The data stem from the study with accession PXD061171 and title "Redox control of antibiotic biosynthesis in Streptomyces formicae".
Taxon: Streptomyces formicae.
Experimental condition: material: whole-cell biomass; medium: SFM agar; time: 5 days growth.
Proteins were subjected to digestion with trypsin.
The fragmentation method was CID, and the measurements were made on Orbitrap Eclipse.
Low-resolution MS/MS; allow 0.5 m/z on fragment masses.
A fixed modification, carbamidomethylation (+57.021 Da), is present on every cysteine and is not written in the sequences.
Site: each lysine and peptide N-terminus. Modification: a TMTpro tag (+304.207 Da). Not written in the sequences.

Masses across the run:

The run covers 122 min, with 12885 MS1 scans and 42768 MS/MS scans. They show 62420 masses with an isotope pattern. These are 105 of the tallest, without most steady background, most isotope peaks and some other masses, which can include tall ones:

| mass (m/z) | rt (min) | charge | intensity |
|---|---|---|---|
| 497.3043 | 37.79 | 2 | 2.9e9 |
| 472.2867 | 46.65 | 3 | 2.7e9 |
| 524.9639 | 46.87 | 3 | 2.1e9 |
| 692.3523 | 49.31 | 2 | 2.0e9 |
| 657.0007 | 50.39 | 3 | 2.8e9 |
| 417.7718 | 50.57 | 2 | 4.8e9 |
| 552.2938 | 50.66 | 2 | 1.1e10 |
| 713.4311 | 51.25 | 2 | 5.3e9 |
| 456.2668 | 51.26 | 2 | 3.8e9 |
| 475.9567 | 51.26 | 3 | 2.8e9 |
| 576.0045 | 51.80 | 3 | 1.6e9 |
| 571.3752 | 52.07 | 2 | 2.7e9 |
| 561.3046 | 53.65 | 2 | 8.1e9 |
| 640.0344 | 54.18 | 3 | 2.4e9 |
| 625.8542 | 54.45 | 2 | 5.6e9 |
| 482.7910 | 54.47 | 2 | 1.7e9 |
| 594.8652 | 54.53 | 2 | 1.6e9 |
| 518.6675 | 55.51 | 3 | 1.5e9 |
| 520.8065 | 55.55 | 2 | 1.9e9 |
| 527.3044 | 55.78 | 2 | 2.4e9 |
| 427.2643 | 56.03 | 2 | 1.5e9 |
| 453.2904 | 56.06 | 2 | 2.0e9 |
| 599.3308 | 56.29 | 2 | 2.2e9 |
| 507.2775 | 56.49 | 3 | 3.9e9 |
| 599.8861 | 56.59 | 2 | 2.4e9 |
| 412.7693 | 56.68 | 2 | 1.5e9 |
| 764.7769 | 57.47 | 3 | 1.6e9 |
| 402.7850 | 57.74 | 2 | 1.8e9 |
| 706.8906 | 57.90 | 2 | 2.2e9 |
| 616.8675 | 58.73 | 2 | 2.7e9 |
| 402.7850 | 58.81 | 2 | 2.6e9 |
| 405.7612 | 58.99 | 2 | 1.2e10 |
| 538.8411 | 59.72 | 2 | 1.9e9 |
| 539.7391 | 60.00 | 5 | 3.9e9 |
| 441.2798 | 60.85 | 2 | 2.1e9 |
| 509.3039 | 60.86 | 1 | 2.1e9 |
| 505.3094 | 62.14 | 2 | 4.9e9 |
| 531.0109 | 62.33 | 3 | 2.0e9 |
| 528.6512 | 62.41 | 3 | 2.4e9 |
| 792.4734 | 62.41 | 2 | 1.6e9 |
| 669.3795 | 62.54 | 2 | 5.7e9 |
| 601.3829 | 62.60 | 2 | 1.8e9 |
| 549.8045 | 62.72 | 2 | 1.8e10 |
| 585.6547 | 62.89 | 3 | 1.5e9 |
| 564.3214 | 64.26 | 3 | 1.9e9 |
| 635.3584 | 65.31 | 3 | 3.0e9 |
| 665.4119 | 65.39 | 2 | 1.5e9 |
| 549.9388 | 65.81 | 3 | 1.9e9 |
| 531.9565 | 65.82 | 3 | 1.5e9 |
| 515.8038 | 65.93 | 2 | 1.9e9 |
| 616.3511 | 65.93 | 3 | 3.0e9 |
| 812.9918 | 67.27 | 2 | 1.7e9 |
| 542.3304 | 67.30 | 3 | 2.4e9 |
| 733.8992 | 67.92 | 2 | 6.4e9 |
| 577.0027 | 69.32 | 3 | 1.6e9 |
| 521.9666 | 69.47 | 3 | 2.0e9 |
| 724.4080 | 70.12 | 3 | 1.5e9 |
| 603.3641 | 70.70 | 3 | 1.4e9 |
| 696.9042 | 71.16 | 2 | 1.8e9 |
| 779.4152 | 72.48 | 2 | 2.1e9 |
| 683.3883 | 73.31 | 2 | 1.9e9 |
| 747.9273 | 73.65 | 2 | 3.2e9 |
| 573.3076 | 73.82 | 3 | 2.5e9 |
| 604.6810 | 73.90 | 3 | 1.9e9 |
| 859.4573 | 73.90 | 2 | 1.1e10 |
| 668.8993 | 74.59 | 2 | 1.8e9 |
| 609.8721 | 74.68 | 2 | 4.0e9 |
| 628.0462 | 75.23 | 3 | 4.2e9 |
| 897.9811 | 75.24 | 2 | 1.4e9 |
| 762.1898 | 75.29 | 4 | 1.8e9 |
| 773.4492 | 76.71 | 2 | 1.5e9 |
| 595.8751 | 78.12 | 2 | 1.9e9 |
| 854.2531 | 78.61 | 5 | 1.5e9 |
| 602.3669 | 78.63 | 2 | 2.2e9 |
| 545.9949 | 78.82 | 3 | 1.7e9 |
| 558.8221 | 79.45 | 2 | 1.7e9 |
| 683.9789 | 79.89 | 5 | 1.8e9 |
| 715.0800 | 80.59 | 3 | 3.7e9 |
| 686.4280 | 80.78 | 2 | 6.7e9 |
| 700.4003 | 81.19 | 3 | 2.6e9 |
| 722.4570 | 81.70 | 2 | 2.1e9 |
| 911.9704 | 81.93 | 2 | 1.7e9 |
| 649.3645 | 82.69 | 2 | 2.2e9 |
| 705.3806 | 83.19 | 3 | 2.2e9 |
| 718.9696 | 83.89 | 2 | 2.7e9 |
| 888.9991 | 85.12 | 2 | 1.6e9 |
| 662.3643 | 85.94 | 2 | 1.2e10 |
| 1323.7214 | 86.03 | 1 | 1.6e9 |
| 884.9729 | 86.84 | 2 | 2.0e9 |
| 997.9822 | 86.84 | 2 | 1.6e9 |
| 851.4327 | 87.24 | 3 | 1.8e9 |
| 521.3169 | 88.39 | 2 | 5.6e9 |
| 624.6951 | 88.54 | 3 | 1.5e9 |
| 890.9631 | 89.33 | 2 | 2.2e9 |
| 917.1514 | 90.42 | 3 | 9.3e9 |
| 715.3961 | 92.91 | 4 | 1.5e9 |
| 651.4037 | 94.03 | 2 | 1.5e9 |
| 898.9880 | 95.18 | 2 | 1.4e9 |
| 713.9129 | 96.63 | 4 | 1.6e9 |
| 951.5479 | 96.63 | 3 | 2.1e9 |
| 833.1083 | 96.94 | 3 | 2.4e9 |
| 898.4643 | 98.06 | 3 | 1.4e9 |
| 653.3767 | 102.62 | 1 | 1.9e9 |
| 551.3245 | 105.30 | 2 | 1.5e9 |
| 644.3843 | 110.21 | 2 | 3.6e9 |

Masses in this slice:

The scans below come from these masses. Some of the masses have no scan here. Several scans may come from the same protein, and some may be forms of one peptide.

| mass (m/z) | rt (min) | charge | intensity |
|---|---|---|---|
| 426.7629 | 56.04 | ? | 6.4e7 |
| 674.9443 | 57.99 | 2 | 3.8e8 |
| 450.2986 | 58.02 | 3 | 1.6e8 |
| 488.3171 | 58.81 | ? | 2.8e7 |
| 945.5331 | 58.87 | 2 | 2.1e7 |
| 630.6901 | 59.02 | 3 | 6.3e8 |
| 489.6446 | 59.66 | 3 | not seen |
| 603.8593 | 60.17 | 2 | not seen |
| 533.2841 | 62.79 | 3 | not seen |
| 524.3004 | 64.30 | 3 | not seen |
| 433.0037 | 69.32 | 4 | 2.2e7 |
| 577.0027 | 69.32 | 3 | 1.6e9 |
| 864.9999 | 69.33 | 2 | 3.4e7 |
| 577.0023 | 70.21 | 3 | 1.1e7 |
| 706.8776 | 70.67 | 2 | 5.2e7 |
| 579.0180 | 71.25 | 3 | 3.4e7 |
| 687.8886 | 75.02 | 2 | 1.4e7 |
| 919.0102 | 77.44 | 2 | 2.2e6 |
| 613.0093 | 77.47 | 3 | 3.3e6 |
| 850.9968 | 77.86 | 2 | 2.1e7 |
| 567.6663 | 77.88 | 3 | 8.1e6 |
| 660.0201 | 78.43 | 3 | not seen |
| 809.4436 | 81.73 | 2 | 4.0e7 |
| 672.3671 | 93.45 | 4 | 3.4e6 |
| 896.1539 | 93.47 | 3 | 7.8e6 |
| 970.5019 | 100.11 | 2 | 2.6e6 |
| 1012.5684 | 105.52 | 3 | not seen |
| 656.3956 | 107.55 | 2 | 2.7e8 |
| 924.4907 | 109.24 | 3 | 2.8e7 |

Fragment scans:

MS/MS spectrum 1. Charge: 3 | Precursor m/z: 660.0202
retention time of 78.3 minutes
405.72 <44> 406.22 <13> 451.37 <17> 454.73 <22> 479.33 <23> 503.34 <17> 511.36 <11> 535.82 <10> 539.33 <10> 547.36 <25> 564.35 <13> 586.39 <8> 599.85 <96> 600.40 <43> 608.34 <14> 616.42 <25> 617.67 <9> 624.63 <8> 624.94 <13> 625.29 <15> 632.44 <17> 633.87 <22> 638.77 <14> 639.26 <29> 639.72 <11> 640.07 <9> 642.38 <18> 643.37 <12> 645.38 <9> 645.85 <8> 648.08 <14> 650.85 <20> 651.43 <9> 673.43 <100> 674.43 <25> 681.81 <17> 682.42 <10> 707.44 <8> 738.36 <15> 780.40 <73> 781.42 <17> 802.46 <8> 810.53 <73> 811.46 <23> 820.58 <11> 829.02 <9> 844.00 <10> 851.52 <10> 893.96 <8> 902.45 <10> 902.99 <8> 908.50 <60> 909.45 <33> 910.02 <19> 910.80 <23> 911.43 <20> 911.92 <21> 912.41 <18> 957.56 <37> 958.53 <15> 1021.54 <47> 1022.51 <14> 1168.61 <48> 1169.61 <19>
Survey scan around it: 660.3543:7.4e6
Suggested sequence: SWSDAGLFHGIQTVR
Probability: 99%
Source protein: beta-N-acetylhexosaminidase (KY5_2925c, A0A291Q8Z3)
Peak identities:
* 673.43 = y6
* 599.85 = y11^2
* 810.53 = y7
* 780.40 = b4
* 908.50 = b6
* 1168.61 = b8
* 1021.54 = b7
* 405.72 = y7^2
* 957.56 = y8
* 909.45 = b6 isotope
* 674.43 = y6 isotope
* 616.42 = y5
* 479.33 = y8^2
* 811.46 = y7 isotope
* 1169.61 = b8 isotope
* 781.42 = b4 isotope
* 503.34 = y4
* 681.81 = b10^2
* 738.36 = b11^2
* 958.53 = y8 isotope
* 1022.51 = b7 isotope
* 564.35 = y10^2
* 511.36 = b7^2
* 535.82 = y9^2
* 844.00 = b13-H2O^2
* 902.45 = b14^2
* 851.52 = b5
* 802.46 = b12^2

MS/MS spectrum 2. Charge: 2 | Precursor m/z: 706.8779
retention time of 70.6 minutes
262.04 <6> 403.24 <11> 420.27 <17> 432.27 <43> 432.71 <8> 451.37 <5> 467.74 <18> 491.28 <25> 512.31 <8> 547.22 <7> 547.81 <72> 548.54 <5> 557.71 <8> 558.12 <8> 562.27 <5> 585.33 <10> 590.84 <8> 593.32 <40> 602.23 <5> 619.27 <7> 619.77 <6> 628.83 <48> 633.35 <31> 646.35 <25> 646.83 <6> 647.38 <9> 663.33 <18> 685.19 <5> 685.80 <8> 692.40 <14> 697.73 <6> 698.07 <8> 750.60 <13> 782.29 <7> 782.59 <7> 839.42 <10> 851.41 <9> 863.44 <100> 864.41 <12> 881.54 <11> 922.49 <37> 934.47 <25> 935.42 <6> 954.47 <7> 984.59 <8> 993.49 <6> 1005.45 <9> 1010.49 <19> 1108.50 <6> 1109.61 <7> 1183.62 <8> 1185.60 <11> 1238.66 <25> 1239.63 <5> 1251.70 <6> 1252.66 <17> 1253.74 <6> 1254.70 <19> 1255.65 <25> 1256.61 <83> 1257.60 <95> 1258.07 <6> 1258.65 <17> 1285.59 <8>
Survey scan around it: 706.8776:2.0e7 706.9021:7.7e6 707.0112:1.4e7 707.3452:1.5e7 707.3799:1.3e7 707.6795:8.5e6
Suggested sequence: WAGYVEVER
Probability: 99%
Source protein: beta-N-acetylhexosaminidase (KY5_2925c, A0A291Q8Z3)
Peak identities:
* 863.44 = b5-H2O
* 922.49 = y8
* 1238.66 = b8
* 491.28 = b1
* 1010.49 = b6
* 864.41 = b5-H2O isotope
* 403.24 = y3
* 881.54 = b5
* 851.41 = y7
* 698.07 = precursor-H2O^2
* 619.27 = b3
* 1109.61 = b7
* 782.59 = b4
* 993.49 = b6-NH3
* 1239.63 = b8 isotope
* 562.27 = b2

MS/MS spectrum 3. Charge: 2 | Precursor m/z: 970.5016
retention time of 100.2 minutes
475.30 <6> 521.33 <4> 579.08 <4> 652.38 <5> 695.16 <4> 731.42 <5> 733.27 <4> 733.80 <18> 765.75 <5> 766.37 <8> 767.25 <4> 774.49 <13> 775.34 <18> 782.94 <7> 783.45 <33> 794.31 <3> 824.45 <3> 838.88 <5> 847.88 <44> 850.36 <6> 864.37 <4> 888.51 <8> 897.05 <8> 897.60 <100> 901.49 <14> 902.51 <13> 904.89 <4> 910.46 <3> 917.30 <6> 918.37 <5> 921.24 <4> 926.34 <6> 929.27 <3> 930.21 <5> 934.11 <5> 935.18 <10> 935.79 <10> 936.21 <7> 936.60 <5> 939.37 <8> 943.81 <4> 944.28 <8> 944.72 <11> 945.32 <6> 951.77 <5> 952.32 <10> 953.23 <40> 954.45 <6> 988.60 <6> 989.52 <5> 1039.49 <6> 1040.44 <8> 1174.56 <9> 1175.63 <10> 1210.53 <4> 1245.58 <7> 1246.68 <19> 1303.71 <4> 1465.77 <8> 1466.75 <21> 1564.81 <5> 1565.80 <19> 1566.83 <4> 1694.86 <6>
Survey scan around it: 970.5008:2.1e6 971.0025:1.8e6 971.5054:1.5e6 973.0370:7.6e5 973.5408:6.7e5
Suggested sequence: DTPLGLSWAGYVEVE
Probability: 90%
Source protein: beta-N-acetylhexosaminidase (KY5_2925c, A0A291Q8Z3)
Peak identities:
* 901.49 = b6
* 952.32 = y8
* 1174.56 = b8
* 766.37 = y7
* 1465.77 = b11
* 1245.58 = b9
* 1039.49 = y9
* 988.60 = b7
* 475.30 = y4
* 1564.81 = b12
* 731.42 = b4
* 767.25 = y7 isotope
* 695.16 = y6
* 521.33 = b2

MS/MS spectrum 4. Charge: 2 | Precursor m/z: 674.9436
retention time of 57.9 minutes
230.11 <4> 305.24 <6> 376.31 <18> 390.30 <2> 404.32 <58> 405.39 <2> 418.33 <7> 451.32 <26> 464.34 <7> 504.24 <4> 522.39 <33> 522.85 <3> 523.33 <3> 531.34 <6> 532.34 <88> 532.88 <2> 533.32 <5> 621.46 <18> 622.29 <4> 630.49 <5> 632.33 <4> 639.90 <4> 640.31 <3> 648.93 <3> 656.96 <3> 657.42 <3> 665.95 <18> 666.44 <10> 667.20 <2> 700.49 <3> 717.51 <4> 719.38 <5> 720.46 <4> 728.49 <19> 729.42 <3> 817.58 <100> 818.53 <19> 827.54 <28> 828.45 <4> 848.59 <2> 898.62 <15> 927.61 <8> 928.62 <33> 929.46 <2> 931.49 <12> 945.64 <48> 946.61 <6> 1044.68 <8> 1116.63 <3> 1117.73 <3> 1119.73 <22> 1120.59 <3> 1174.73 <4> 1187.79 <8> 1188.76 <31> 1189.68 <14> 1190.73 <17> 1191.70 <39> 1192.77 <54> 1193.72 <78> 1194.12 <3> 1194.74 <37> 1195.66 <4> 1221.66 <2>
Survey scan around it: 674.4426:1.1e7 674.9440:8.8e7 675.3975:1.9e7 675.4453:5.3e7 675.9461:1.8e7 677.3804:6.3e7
Suggested sequence: VQPVVAK
Probability: 99%
Source protein: beta-N-acetylhexosaminidase (KY5_2925c, A0A291Q8Z3)
Peak identities:
* 817.58 = y5
* 532.34 = b2
* 404.32 = b1
* 945.64 = y6
* 522.39 = y2
* 928.62 = y6-NH3
* 827.54 = b5
* 451.32 = y1
* 728.49 = b4
* 818.53 = y5 isotope
* 621.46 = y3
* 376.31 = a1
* 665.95 = precursor-H2O^2
* 898.62 = b6
* 927.61 = y6-H2O
* 946.61 = y6 isotope
* 828.45 = b5 isotope
* 622.29 = y3 isotope
* 700.49 = a4
* 729.42 = b4 isotope
* 929.46 = y6-NH3 isotope
* 405.39 = b1 isotope

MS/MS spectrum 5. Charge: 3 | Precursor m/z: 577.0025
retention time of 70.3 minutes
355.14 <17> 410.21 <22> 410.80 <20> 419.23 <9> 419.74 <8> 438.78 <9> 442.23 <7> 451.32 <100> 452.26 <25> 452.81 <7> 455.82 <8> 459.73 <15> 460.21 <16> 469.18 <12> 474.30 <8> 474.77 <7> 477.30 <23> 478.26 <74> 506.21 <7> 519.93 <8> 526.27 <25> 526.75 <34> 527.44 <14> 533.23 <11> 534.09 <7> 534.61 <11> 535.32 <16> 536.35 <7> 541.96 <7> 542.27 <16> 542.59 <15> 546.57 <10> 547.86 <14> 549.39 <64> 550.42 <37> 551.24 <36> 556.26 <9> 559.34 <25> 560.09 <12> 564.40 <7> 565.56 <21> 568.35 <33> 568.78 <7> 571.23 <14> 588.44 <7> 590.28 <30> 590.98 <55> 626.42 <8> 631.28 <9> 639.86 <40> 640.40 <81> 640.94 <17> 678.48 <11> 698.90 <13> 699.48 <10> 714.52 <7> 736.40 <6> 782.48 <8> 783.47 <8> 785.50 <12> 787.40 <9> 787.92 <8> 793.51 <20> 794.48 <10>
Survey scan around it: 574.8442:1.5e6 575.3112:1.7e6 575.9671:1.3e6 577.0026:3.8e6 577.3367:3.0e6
Suggested sequence: HFFTVDQVK
Probability: 99%
Source protein: beta-N-acetylhexosaminidase (KY5_2925c, A0A291Q8Z3)
Peak identities:
* 451.32 = y1
* 639.86 = b8^2
* 526.75 = b6^2
* 590.28 = b7^2
* 452.26 = y1 isotope
* 793.51 = y4
* 678.48 = y3
* 794.48 = y4 isotope
* 419.23 = b4^2
* 442.23 = b1
* 736.40 = b3

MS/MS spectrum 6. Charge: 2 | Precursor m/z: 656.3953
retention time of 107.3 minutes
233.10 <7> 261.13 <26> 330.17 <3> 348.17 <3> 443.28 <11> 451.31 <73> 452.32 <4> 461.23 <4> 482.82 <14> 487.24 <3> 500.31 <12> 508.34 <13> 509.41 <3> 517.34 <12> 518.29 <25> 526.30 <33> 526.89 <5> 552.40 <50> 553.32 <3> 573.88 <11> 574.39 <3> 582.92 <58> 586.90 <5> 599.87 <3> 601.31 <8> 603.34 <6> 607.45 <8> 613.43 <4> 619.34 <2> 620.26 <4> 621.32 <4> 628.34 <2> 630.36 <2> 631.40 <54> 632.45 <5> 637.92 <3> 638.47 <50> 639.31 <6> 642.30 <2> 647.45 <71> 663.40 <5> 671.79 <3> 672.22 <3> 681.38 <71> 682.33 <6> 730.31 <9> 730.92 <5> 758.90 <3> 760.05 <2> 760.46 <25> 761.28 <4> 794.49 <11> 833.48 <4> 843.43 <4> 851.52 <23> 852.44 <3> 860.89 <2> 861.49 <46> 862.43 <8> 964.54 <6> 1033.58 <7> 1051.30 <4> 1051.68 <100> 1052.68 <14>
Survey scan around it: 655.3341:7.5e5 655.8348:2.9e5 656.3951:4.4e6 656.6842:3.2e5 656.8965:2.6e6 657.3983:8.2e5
Suggested sequence: no confident match

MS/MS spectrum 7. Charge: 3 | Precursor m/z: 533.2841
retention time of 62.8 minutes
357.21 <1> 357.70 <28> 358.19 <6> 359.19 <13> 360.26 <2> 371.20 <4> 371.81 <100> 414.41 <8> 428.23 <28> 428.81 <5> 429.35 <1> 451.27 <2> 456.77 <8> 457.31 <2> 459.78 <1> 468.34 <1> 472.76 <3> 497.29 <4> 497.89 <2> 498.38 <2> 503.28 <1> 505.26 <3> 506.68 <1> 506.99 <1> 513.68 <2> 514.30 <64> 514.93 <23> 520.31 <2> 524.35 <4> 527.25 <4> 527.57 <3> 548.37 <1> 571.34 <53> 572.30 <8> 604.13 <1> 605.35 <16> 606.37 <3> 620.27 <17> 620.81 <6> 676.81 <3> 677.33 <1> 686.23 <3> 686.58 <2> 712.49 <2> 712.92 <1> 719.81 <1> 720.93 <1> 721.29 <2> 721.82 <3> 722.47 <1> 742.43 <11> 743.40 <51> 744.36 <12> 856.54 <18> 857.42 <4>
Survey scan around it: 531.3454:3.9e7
Suggested sequence: GWGHIGDPDIAR
Probability: 99%
Source protein: Putative secreted protein (KY5_7005c, A0A291QKN4)
Peak identities:
* 371.81 = b4^2
* 514.30 = b7^2
* 571.34 = y5
* 743.40 = y7
* 428.23 = b5^2
* 856.54 = y8
* 620.27 = b9^2
* 605.35 = b3
* 359.19 = y3
* 744.36 = y7 isotope
* 742.43 = b4
* 572.30 = y5 isotope
* 456.77 = b6^2
* 857.42 = y8 isotope
* 497.29 = y9^2
* 676.81 = b10^2
* 606.37 = b3 isotope
* 360.26 = y3 isotope

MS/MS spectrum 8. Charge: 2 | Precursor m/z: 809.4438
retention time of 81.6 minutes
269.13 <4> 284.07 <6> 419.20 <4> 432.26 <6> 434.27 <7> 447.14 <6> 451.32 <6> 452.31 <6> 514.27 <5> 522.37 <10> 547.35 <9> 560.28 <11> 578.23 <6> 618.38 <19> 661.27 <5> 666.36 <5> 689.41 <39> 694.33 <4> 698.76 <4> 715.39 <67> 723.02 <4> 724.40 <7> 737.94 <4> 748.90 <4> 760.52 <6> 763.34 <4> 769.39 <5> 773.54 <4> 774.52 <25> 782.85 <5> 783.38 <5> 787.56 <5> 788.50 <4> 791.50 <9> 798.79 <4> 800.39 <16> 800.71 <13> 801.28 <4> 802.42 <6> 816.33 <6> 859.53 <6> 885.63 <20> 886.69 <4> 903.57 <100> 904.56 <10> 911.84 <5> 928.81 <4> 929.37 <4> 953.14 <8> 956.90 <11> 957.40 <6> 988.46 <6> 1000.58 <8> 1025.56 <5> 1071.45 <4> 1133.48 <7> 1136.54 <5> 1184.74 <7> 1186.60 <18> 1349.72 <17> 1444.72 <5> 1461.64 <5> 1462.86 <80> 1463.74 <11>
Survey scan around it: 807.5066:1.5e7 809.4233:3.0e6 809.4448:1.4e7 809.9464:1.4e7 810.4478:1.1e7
Suggested sequence: ELAALTPGEYLH
Probability: 99%
Source protein: beta-N-acetylhexosaminidase (KY5_2925c, A0A291Q8Z3)
Peak identities:
* 903.57 = b6
* 1462.86 = b11
* 715.39 = y6
* 689.41 = b4
* 774.52 = a5
* 885.63 = b6-H2O
* 618.38 = b3 or y5
* 1186.60 = b9
* 1349.72 = b10
* 800.39 = precursor-H2O^2
* 1463.74 = b11 isotope
* 904.56 = b6 isotope
* 547.35 = b2
* 1000.58 = b7 or y9
* 434.27 = b1
* 1184.74 = y11
* 802.42 = b5
* 432.26 = y3
* 816.33 = y7
* 1444.72 = b11-H2O
* 269.13 = y2
* 886.69 = b6-H2O isotope

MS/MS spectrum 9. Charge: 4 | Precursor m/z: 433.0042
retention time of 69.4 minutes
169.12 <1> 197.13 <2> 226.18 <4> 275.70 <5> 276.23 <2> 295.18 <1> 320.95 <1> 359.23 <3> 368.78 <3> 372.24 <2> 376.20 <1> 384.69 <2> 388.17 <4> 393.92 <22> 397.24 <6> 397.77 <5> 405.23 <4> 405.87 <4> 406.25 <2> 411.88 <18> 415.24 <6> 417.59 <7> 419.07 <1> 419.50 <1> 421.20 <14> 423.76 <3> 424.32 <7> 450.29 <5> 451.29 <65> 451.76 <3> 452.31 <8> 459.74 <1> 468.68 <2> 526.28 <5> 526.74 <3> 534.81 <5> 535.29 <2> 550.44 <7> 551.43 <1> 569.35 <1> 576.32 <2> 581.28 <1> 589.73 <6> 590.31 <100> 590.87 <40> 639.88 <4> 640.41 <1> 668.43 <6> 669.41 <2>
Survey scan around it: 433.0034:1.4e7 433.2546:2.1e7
Same neutral mass as scan 5, in a different charge state. Shared peaks include that scan's b6^2, b7^2, b8^2 and y1.
Suggested sequence: HFFTVDQVK
Probability: 99%
Source protein: beta-N-acetylhexosaminidase (KY5_2925c, A0A291Q8Z3)
Peak identities:
* 590.31 = b7^2
* 451.29 = y1
* 550.44 = y2
* 397.24 = y4^2
* 526.28 = b6^2
* 639.88 = b8^2
* 551.43 = y2 isotope

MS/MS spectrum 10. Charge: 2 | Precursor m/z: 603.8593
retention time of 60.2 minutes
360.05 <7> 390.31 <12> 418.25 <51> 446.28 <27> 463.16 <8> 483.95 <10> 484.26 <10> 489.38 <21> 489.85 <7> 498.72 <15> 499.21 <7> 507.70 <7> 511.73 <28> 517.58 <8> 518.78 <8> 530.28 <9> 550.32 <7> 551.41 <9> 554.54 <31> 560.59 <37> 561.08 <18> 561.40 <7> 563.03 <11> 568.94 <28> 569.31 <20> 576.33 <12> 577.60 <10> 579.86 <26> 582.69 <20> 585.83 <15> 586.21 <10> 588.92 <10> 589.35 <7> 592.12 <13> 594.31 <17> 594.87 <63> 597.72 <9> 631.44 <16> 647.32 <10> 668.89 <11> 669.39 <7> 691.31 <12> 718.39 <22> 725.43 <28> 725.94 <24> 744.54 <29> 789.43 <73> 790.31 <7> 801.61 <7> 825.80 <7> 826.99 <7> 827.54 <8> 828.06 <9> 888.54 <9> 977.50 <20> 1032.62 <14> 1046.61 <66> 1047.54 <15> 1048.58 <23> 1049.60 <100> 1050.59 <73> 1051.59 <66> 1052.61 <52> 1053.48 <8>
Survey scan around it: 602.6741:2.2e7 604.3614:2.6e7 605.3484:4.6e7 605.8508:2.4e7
Suggested sequence: IAAALGSGSR
Probability: 99%
Source protein: Cys-tRNA(Pro) deacylase YbaK (KY5_4240c, A0A291QCF5)
Peak identities:
* 789.43 = y9
* 594.87 = precursor-H2O^2
* 418.25 = b1
* 560.59 = b3
* 744.54 = b5
* 718.39 = y8
* 489.38 = b2
* 631.44 = b4
* 1032.62 = b9
* 390.31 = a1
* 576.33 = y6
* 647.32 = y7
* 888.54 = b7
* 463.16 = y5
* 801.61 = b6
* 790.31 = y9 isotope

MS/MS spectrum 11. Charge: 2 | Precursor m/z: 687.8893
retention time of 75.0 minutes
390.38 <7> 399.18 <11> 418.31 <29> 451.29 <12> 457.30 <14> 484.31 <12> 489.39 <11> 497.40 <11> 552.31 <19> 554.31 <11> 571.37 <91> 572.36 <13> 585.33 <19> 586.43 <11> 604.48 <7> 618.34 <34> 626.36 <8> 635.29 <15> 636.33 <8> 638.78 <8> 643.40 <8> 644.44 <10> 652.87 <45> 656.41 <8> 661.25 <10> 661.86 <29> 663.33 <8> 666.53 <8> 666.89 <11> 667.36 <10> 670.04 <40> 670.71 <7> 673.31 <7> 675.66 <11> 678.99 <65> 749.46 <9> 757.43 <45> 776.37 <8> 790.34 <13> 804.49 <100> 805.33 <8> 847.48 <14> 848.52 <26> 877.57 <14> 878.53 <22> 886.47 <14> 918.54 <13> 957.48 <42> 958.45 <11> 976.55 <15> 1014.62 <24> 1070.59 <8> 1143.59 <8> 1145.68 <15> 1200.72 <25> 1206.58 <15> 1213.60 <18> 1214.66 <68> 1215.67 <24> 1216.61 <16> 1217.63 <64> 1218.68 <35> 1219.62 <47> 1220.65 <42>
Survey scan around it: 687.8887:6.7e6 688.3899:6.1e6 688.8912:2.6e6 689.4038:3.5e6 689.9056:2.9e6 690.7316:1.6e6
Suggested sequence: LAEGEPLWR
Probability: 99%
Source protein: Serine/threonine protein phosphatase (KY5_6116, A0A291QI31)
Peak identities:
* 804.49 = b5
* 571.37 = y4
* 678.99 = precursor-H2O^2
* 757.43 = y6
* 957.48 = y8
* 618.34 = b3
* 418.31 = b1
* 1200.72 = b8
* 1014.62 = b7
* 457.30 = y3-NH3
* 886.47 = y7
* 572.36 = y4 isotope
* 489.39 = b2
* 554.31 = y4-NH3
* 958.45 = y8 isotope
* 805.33 = b5 isotope
* 390.38 = a1

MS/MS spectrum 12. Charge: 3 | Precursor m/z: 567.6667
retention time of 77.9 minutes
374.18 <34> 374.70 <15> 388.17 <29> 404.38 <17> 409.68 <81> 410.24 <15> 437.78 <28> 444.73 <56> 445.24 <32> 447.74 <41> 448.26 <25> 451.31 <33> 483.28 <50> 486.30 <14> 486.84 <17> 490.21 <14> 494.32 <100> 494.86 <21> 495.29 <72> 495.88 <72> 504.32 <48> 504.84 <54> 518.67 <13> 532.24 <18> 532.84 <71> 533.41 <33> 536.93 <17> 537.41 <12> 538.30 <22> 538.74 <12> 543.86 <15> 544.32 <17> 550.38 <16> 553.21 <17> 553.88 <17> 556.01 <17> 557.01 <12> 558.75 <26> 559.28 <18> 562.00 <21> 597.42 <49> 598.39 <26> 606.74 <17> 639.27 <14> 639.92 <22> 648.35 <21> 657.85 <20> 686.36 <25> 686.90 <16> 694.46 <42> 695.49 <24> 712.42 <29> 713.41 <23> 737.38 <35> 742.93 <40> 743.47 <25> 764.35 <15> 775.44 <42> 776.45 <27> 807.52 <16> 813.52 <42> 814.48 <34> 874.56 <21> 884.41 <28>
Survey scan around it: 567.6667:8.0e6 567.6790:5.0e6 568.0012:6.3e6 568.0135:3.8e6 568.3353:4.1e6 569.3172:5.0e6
Suggested sequence: QVGGELTDPVLLR
Probability: 90%
Source protein: Nodulin / glutamate-ammonia ligase-like protein (KY5_1856c, A0A291Q611)
Peak identities:
* 444.73 = b6^2
* 597.42 = y5
* 504.32 = a2
* 813.52 = y7
* 775.44 = b5
* 712.42 = y6
* 776.45 = b5 isotope
* 562.00 = precursor-H2O^3

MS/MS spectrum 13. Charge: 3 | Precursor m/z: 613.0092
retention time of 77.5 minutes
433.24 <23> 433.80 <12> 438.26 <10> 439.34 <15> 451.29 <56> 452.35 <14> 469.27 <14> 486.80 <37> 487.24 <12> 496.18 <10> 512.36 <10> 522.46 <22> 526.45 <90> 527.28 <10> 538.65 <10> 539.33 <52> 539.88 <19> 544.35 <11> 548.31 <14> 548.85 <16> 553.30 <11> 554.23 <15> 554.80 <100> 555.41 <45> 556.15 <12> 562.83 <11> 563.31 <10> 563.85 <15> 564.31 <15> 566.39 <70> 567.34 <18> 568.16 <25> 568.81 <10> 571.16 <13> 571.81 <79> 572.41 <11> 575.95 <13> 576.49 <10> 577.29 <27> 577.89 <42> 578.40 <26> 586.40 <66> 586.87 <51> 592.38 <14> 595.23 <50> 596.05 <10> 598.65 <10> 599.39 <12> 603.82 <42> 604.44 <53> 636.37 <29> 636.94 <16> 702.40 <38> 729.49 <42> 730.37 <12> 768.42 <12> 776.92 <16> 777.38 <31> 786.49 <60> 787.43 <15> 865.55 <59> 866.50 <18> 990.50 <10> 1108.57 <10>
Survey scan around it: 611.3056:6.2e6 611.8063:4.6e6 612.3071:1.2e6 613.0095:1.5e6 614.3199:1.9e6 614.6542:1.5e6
Suggested sequence: AVVQYWGYDK
Probability: 99%
Source protein: beta-N-acetylhexosaminidase (KY5_2925c, A0A291Q8Z3)
Peak identities:
* 554.80 = b7^2
* 526.45 = b6^2
* 566.39 = y2
* 786.49 = y4
* 865.55 = b5
* 451.29 = y1
* 729.49 = y3
* 702.40 = b4
* 486.80 = y5^2
* 636.37 = b8^2
* 567.34 = y2 isotope
* 866.50 = b5 isotope
* 787.43 = y4 isotope
* 452.35 = y1 isotope
* 768.42 = y4-H2O
* 730.37 = y3 isotope
* 1108.57 = b7

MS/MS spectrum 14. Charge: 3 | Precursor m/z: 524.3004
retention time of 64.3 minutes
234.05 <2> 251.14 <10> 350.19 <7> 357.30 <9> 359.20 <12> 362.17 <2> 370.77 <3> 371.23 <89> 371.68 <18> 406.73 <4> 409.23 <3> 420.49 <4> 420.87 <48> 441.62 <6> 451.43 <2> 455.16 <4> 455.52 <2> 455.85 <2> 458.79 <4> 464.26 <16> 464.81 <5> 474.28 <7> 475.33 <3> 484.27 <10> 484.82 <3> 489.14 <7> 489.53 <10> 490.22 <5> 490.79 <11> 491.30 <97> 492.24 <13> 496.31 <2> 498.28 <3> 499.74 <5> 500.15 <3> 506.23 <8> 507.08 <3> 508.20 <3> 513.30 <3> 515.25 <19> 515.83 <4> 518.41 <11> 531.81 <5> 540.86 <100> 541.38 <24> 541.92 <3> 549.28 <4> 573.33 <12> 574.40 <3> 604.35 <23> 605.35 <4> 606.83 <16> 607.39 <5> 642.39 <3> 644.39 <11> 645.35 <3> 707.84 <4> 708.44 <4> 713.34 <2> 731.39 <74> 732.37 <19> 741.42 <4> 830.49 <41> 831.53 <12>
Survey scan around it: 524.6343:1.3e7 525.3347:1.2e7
Suggested sequence: ADLHVSAVDALR
Probability: 99%
Source protein: Integrin-like protein (KY5_7577, A0A291QMC9)
Peak identities:
* 540.86 = y10^2
* 491.30 = b2
* 371.23 = b4^2
* 731.39 = y7
* 420.87 = b5^2
* 830.49 = y8
* 604.35 = b3
* 732.37 = y7 isotope
* 464.26 = b6^2
* 606.83 = b9^2
* 492.24 = b2 isotope
* 359.20 = y3
* 573.33 = y5
* 831.53 = y8 isotope
* 490.79 = b7-H2O^2
* 518.41 = precursor-H2O^3
* 644.39 = y6
* 484.27 = y9^2
* 357.30 = y7-H2O^2
* 474.28 = y4
* 499.74 = b7^2
* 741.42 = b4
* 605.35 = b3 isotope
* 549.28 = b8^2
* 642.39 = b10^2
* 574.40 = y5 isotope
* 645.35 = y6 isotope

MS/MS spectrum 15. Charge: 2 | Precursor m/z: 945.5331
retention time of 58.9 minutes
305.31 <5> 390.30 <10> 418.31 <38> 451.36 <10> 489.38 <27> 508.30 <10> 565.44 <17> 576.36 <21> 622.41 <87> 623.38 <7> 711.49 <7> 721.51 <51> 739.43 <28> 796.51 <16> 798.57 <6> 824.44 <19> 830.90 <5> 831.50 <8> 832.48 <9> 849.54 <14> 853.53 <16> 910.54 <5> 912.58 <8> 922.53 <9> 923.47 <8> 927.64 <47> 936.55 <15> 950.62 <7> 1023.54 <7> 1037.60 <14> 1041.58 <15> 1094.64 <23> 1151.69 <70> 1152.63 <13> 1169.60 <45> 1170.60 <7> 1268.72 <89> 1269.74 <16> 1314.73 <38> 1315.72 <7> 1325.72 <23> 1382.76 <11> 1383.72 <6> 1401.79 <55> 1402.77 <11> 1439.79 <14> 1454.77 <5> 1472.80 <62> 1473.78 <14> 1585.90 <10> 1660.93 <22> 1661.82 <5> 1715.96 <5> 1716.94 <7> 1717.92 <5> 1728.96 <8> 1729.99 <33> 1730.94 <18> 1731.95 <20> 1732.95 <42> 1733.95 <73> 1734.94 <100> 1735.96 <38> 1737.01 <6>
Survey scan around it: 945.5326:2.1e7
Suggested sequence: LASYGGSTQVGGGK
Probability: 99%
Source protein: beta-N-acetylhexosaminidase (KY5_2925c, A0A291Q8Z3)
Peak identities:
* 1268.72 = b10
* 622.41 = y4
* 1151.69 = y10
* 1472.80 = y13
* 1401.79 = y12
* 721.51 = y5
* 1169.60 = b9
* 1314.73 = y11
* 418.31 = b1
* 739.43 = b4
* 489.38 = b2
* 1325.72 = b11
* 1094.64 = y9
* 576.36 = b3
* 565.44 = y3
* 796.51 = b5
* 853.53 = b6
* 1269.74 = b10 isotope
* 936.55 = precursor-H2O^2
* 1041.58 = b8
* 1439.79 = b13
* 1473.78 = y13 isotope
* 849.54 = y6
* 1037.60 = y8
* 1382.76 = b12
* 1402.77 = y12 isotope
* 508.30 = y2
* 390.30 = a1
* 451.36 = y1
* 832.48 = y6-NH3
* 922.53 = b7-H2O
* 912.58 = a7
* 831.50 = y6-H2O
* 623.38 = y4 isotope
* 711.49 = a4
* 1170.60 = b9 isotope
* 1023.54 = b8-H2O
* 950.62 = y7
* 1315.72 = y11 isotope
* 1454.77 = y13-H2O

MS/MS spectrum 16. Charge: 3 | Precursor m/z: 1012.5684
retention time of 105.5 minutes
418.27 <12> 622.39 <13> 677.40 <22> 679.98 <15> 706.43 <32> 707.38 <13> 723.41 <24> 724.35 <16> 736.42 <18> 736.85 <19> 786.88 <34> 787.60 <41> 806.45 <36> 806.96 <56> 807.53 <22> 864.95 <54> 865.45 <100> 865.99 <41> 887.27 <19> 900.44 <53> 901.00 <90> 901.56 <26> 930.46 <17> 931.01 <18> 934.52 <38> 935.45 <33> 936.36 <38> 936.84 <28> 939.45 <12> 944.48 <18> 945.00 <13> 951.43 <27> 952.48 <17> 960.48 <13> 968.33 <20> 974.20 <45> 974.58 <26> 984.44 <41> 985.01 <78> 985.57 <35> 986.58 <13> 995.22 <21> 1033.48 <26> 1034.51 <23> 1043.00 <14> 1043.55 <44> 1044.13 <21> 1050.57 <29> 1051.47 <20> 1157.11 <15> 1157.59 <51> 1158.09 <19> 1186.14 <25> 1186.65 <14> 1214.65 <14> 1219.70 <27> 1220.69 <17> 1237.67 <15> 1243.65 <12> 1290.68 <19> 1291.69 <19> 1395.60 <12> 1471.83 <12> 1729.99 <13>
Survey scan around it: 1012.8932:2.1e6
Suggested sequence: no peptide assigned

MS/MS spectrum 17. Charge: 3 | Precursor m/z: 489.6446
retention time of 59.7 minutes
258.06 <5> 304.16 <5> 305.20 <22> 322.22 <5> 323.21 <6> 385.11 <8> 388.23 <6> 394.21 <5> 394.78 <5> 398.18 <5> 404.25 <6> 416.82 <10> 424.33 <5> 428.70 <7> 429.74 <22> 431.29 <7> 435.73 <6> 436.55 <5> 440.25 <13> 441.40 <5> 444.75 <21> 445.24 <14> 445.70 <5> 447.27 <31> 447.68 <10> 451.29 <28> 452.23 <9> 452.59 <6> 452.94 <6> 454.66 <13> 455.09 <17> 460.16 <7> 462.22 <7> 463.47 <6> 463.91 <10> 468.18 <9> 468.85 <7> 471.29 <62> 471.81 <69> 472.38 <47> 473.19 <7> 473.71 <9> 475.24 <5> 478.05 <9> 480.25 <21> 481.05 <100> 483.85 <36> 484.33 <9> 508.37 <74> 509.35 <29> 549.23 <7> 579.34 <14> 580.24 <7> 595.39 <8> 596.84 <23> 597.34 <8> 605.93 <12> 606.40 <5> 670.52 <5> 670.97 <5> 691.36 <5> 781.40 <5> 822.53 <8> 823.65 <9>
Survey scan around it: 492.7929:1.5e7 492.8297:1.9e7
Suggested sequence: AQVALTAGK
Probability: 90%
Source protein: alpha-L-fucosidase (KY5_6569, A0A291QJ84)
Peak identities:
* 508.37 = y2
* 471.29 = b7-H2O^2
* 483.85 = precursor-H2O^3
* 509.35 = y2 isotope
* 451.29 = y1
* 444.75 = b6^2
* 480.25 = b7^2
* 579.34 = y3
* 452.23 = y1 isotope
* 580.24 = y3 isotope

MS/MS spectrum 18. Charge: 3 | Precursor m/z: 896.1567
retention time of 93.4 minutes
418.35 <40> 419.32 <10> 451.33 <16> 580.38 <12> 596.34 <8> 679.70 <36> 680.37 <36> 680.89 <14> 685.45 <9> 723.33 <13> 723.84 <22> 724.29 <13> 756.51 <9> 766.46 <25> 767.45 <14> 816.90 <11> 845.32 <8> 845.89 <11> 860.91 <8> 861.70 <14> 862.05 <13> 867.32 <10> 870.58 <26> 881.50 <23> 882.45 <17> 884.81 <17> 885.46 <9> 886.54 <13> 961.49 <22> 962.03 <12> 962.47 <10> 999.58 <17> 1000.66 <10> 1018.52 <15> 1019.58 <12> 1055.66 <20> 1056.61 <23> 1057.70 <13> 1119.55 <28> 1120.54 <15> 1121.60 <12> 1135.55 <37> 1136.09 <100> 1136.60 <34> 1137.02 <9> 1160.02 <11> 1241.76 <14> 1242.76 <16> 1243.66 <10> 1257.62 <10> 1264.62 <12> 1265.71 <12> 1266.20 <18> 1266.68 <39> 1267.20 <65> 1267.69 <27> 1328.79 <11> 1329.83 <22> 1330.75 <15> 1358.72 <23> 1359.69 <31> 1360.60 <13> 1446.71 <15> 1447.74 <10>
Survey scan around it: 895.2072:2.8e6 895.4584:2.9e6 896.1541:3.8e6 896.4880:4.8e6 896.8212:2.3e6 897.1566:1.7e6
Suggested sequence: LPGIAELGWSPAATHDWEK
Probability: 99%
Source protein: beta-N-acetylhexosaminidase (KY5_2925c, A0A291Q8Z3)
Peak identities:
* 418.35 = b1
* 1135.55 = y18^2
* 679.70 = y9^2
* 1119.55 = y6
* 766.46 = y3
* 881.50 = y4
* 1358.72 = y9
* 961.49 = b16^2
* 723.84 = y10^2
* 1055.66 = b8
* 882.45 = y4 isotope
* 451.33 = y1
* 1120.54 = y6 isotope
* 1018.52 = y5
* 1241.76 = b9
* 767.45 = y3 isotope
* 580.38 = y2
* 816.90 = y11^2
* 1328.79 = b10
* 419.32 = b1 isotope
* 685.45 = b4
* 885.46 = b6
* 756.51 = b5

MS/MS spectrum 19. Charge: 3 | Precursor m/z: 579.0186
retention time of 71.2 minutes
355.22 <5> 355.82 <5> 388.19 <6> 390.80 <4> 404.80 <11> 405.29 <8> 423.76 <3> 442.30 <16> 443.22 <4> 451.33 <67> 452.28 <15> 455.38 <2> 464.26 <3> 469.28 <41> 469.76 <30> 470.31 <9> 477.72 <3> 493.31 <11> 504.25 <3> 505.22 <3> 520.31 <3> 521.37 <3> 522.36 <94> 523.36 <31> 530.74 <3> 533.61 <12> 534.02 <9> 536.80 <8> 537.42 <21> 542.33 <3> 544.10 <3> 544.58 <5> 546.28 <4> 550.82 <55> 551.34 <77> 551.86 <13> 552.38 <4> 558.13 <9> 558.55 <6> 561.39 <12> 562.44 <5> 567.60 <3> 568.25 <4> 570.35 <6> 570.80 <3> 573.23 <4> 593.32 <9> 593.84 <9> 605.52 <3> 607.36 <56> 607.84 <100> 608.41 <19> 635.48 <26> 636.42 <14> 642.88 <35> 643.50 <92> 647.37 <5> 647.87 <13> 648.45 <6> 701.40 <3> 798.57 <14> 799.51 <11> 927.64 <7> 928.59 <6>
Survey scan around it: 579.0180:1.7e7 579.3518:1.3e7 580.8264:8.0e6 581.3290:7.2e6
Suggested sequence: HPGLVEYLAK
Probability: 99%
Source protein: Cys-tRNA(Pro) deacylase YbaK (KY5_4240c, A0A291QCF5)
Peak identities:
* 607.84 = b8^2
* 522.36 = y2
* 451.33 = y1
* 550.82 = b7^2
* 469.28 = b6^2
* 642.88 = b9^2
* 523.36 = y2 isotope
* 635.48 = y3
* 442.30 = b1
* 452.28 = y1 isotope
* 636.42 = y3 isotope
* 798.57 = y4
* 647.87 = y9^2
* 561.39 = y7-H2O^2
* 404.80 = b5^2
* 927.64 = y5
* 570.35 = y7^2
* 355.22 = b4^2
* 443.22 = b1 isotope
* 521.37 = b2-H2O
* 464.26 = y5^2

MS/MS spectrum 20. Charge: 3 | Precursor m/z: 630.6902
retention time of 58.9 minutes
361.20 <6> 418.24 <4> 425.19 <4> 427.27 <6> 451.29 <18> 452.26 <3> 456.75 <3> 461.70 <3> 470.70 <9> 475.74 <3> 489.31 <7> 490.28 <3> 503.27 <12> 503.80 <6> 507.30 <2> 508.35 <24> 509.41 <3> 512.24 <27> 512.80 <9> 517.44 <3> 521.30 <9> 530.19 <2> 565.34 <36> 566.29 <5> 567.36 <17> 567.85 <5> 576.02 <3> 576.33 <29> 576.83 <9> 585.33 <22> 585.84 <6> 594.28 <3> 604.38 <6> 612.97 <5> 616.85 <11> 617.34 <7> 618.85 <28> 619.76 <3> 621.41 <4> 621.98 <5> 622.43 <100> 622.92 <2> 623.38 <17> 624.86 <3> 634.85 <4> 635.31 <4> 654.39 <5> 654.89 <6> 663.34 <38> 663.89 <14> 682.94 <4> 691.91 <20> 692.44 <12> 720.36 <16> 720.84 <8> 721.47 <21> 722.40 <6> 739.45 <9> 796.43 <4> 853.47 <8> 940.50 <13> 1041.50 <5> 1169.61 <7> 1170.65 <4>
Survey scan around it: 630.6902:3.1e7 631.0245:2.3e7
The same neutral mass as scan 15, in a different charge state and at about the same time. Shared peaks include scan 15's b6, b8, b9, y1, y2, y3, y4 and y5.
Suggested sequence: LASYGGSTQVGGGK
Probability: 99%
Source protein: beta-N-acetylhexosaminidase (KY5_2925c, A0A291Q8Z3)
Peak identities:
* 622.43 = y4
* 663.34 = b11^2
* 565.34 = y3
* 576.33 = b3 or y10^2
* 512.24 = b8-H2O^2
* 508.35 = y2
* 585.33 = b9^2
* 721.47 = y5
* 691.91 = b12^2
* 451.29 = y1
* 567.36 = y10-H2O^2
* 720.36 = b13^2
* 940.50 = b7
* 521.30 = b8^2
* 739.45 = b4
* 470.70 = b7^2
* 853.47 = b6
* 489.31 = b2
* 1169.61 = b9
* 604.38 = y4-H2O
* 722.40 = y5 isotope
* 566.29 = y3 isotope
* 1041.50 = b8
* 654.39 = b11-H2O^2
* 634.85 = b10^2
* 796.43 = b5
* 418.24 = b1
* 1170.65 = b9 isotope
* 509.41 = y2 isotope
* 452.26 = y1 isotope
* 490.28 = b2 isotope
* 475.74 = y7^2

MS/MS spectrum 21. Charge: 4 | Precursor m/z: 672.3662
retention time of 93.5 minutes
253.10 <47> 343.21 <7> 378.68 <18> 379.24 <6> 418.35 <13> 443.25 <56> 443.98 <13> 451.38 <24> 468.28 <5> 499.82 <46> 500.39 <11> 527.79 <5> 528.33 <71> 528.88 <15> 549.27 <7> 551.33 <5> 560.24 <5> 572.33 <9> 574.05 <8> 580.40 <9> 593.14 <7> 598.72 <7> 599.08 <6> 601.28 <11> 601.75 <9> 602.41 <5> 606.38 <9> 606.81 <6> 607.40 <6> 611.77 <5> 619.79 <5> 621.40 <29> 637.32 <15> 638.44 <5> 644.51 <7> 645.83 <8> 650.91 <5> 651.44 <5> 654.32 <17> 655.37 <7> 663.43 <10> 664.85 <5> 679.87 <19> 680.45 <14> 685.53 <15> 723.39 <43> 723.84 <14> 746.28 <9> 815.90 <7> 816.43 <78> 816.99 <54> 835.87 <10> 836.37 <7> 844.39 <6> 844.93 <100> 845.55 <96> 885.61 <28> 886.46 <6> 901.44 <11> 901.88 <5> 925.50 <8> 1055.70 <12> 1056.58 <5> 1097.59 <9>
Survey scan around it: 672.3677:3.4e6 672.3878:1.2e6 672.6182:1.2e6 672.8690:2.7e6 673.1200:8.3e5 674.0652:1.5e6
Same neutral mass as scan 18, at another charge and at about the same time. Shared peaks include that scan's b4, b6, b8, y1, y2, y9^2, y10^2 and y11^2.
Suggested sequence: LPGIAELGWSPAATHDWEK
Probability: 99%
Source protein: beta-N-acetylhexosaminidase (KY5_2925c, A0A291Q8Z3)
Peak identities:
* 844.93 = y12^2
* 816.43 = y11^2
* 528.33 = b8^2
* 723.39 = y10^2
* 621.40 = b9^2
* 885.61 = b6
* 451.38 = y1
* 679.87 = y9^2
* 685.53 = b4
* 418.35 = b1
* 1055.70 = b8
* 901.44 = y13^2
* 580.40 = y2
* 601.75 = y13^3
* 572.33 = b3
* 886.46 = b6 isotope
* 1056.58 = b8 isotope
* 664.85 = b10^2

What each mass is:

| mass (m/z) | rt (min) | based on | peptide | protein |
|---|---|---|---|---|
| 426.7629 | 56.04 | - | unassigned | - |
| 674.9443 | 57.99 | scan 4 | VQPVVAK | beta-N-acetylhexosaminidase (A0A291Q8Z3) |
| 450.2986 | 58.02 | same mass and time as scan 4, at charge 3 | VQPVVAK | beta-N-acetylhexosaminidase (A0A291Q8Z3) |
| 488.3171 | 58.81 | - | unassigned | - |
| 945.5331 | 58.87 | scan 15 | LASYGGSTQVGGGK | beta-N-acetylhexosaminidase (A0A291Q8Z3) |
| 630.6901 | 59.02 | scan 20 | LASYGGSTQVGGGK | beta-N-acetylhexosaminidase (A0A291Q8Z3) |
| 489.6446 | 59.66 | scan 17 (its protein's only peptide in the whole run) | AQVALTAGK | alpha-L-fucosidase (A0A291QJ84) (rests on one peptide) |
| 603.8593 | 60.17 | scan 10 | IAAALGSGSR | Cys-tRNA(Pro) deacylase YbaK (A0A291QCF5) |
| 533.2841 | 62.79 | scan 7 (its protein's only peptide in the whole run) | GWGHIGDPDIAR | Putative secreted protein (A0A291QKN4) (rests on one peptide) |
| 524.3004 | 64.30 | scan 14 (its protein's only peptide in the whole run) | ADLHVSAVDALR | Integrin-like protein (A0A291QMC9) (rests on one peptide) |
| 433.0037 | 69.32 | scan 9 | HFFTVDQVK | beta-N-acetylhexosaminidase (A0A291Q8Z3) |
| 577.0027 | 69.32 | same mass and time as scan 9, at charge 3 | HFFTVDQVK | beta-N-acetylhexosaminidase (A0A291Q8Z3) |
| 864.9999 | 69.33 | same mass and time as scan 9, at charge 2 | HFFTVDQVK | beta-N-acetylhexosaminidase (A0A291Q8Z3) |
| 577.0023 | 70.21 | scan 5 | HFFTVDQVK | beta-N-acetylhexosaminidase (A0A291Q8Z3) |
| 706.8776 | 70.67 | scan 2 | WAGYVEVER | beta-N-acetylhexosaminidase (A0A291Q8Z3) |
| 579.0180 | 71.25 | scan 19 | HPGLVEYLAK | Cys-tRNA(Pro) deacylase YbaK (A0A291QCF5) |
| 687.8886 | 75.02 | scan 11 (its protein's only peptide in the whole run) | LAEGEPLWR | Serine/threonine protein phosphatase (A0A291QI31) (rests on one peptide) |
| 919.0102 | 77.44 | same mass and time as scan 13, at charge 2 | AVVQYWGYDK | beta-N-acetylhexosaminidase (A0A291Q8Z3) |
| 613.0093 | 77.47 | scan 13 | AVVQYWGYDK | beta-N-acetylhexosaminidase (A0A291Q8Z3) |
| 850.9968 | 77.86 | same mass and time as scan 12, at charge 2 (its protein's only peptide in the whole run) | QVGGELTDPVLLR | Nodulin / glutamate-ammonia ligase-like protein (A0A291Q611) (rests on one peptide) |
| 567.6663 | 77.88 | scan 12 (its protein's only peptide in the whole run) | QVGGELTDPVLLR | Nodulin / glutamate-ammonia ligase-like protein (A0A291Q611) (rests on one peptide) |
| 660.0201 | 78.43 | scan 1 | SWSDAGLFHGIQTVR | beta-N-acetylhexosaminidase (A0A291Q8Z3) |
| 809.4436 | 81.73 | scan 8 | ELAALTPGEYLH | beta-N-acetylhexosaminidase (A0A291Q8Z3) |
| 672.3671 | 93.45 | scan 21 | LPGIAELGWSPAATHDWEK | beta-N-acetylhexosaminidase (A0A291Q8Z3) |
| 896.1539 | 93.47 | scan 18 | LPGIAELGWSPAATHDWEK | beta-N-acetylhexosaminidase (A0A291Q8Z3) |
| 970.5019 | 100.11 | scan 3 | DTPLGLSWAGYVEVE | beta-N-acetylhexosaminidase (A0A291Q8Z3) |
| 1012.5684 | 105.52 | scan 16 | unassigned | - |
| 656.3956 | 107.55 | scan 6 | unassigned | - |
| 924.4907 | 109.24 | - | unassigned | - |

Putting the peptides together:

- Scans 1, 2, 3, 4, 5, 8, 9, 13, 15, 18, 20 and 21: 9 peptides of beta-N-acetylhexosaminidase (KY5_2925c, A0A291Q8Z3). These scans cover residues 136-150, 192-200, 234-247, 327-338, 359-365, 385-394, 430-445 and 489-507 of its 537 residues.
- Scans 10 and 19: 2 peptides of Cys-tRNA(Pro) deacylase YbaK (KY5_4240c, A0A291QCF5). These scans cover residues 188-197 and 260-269 of its 286 residues.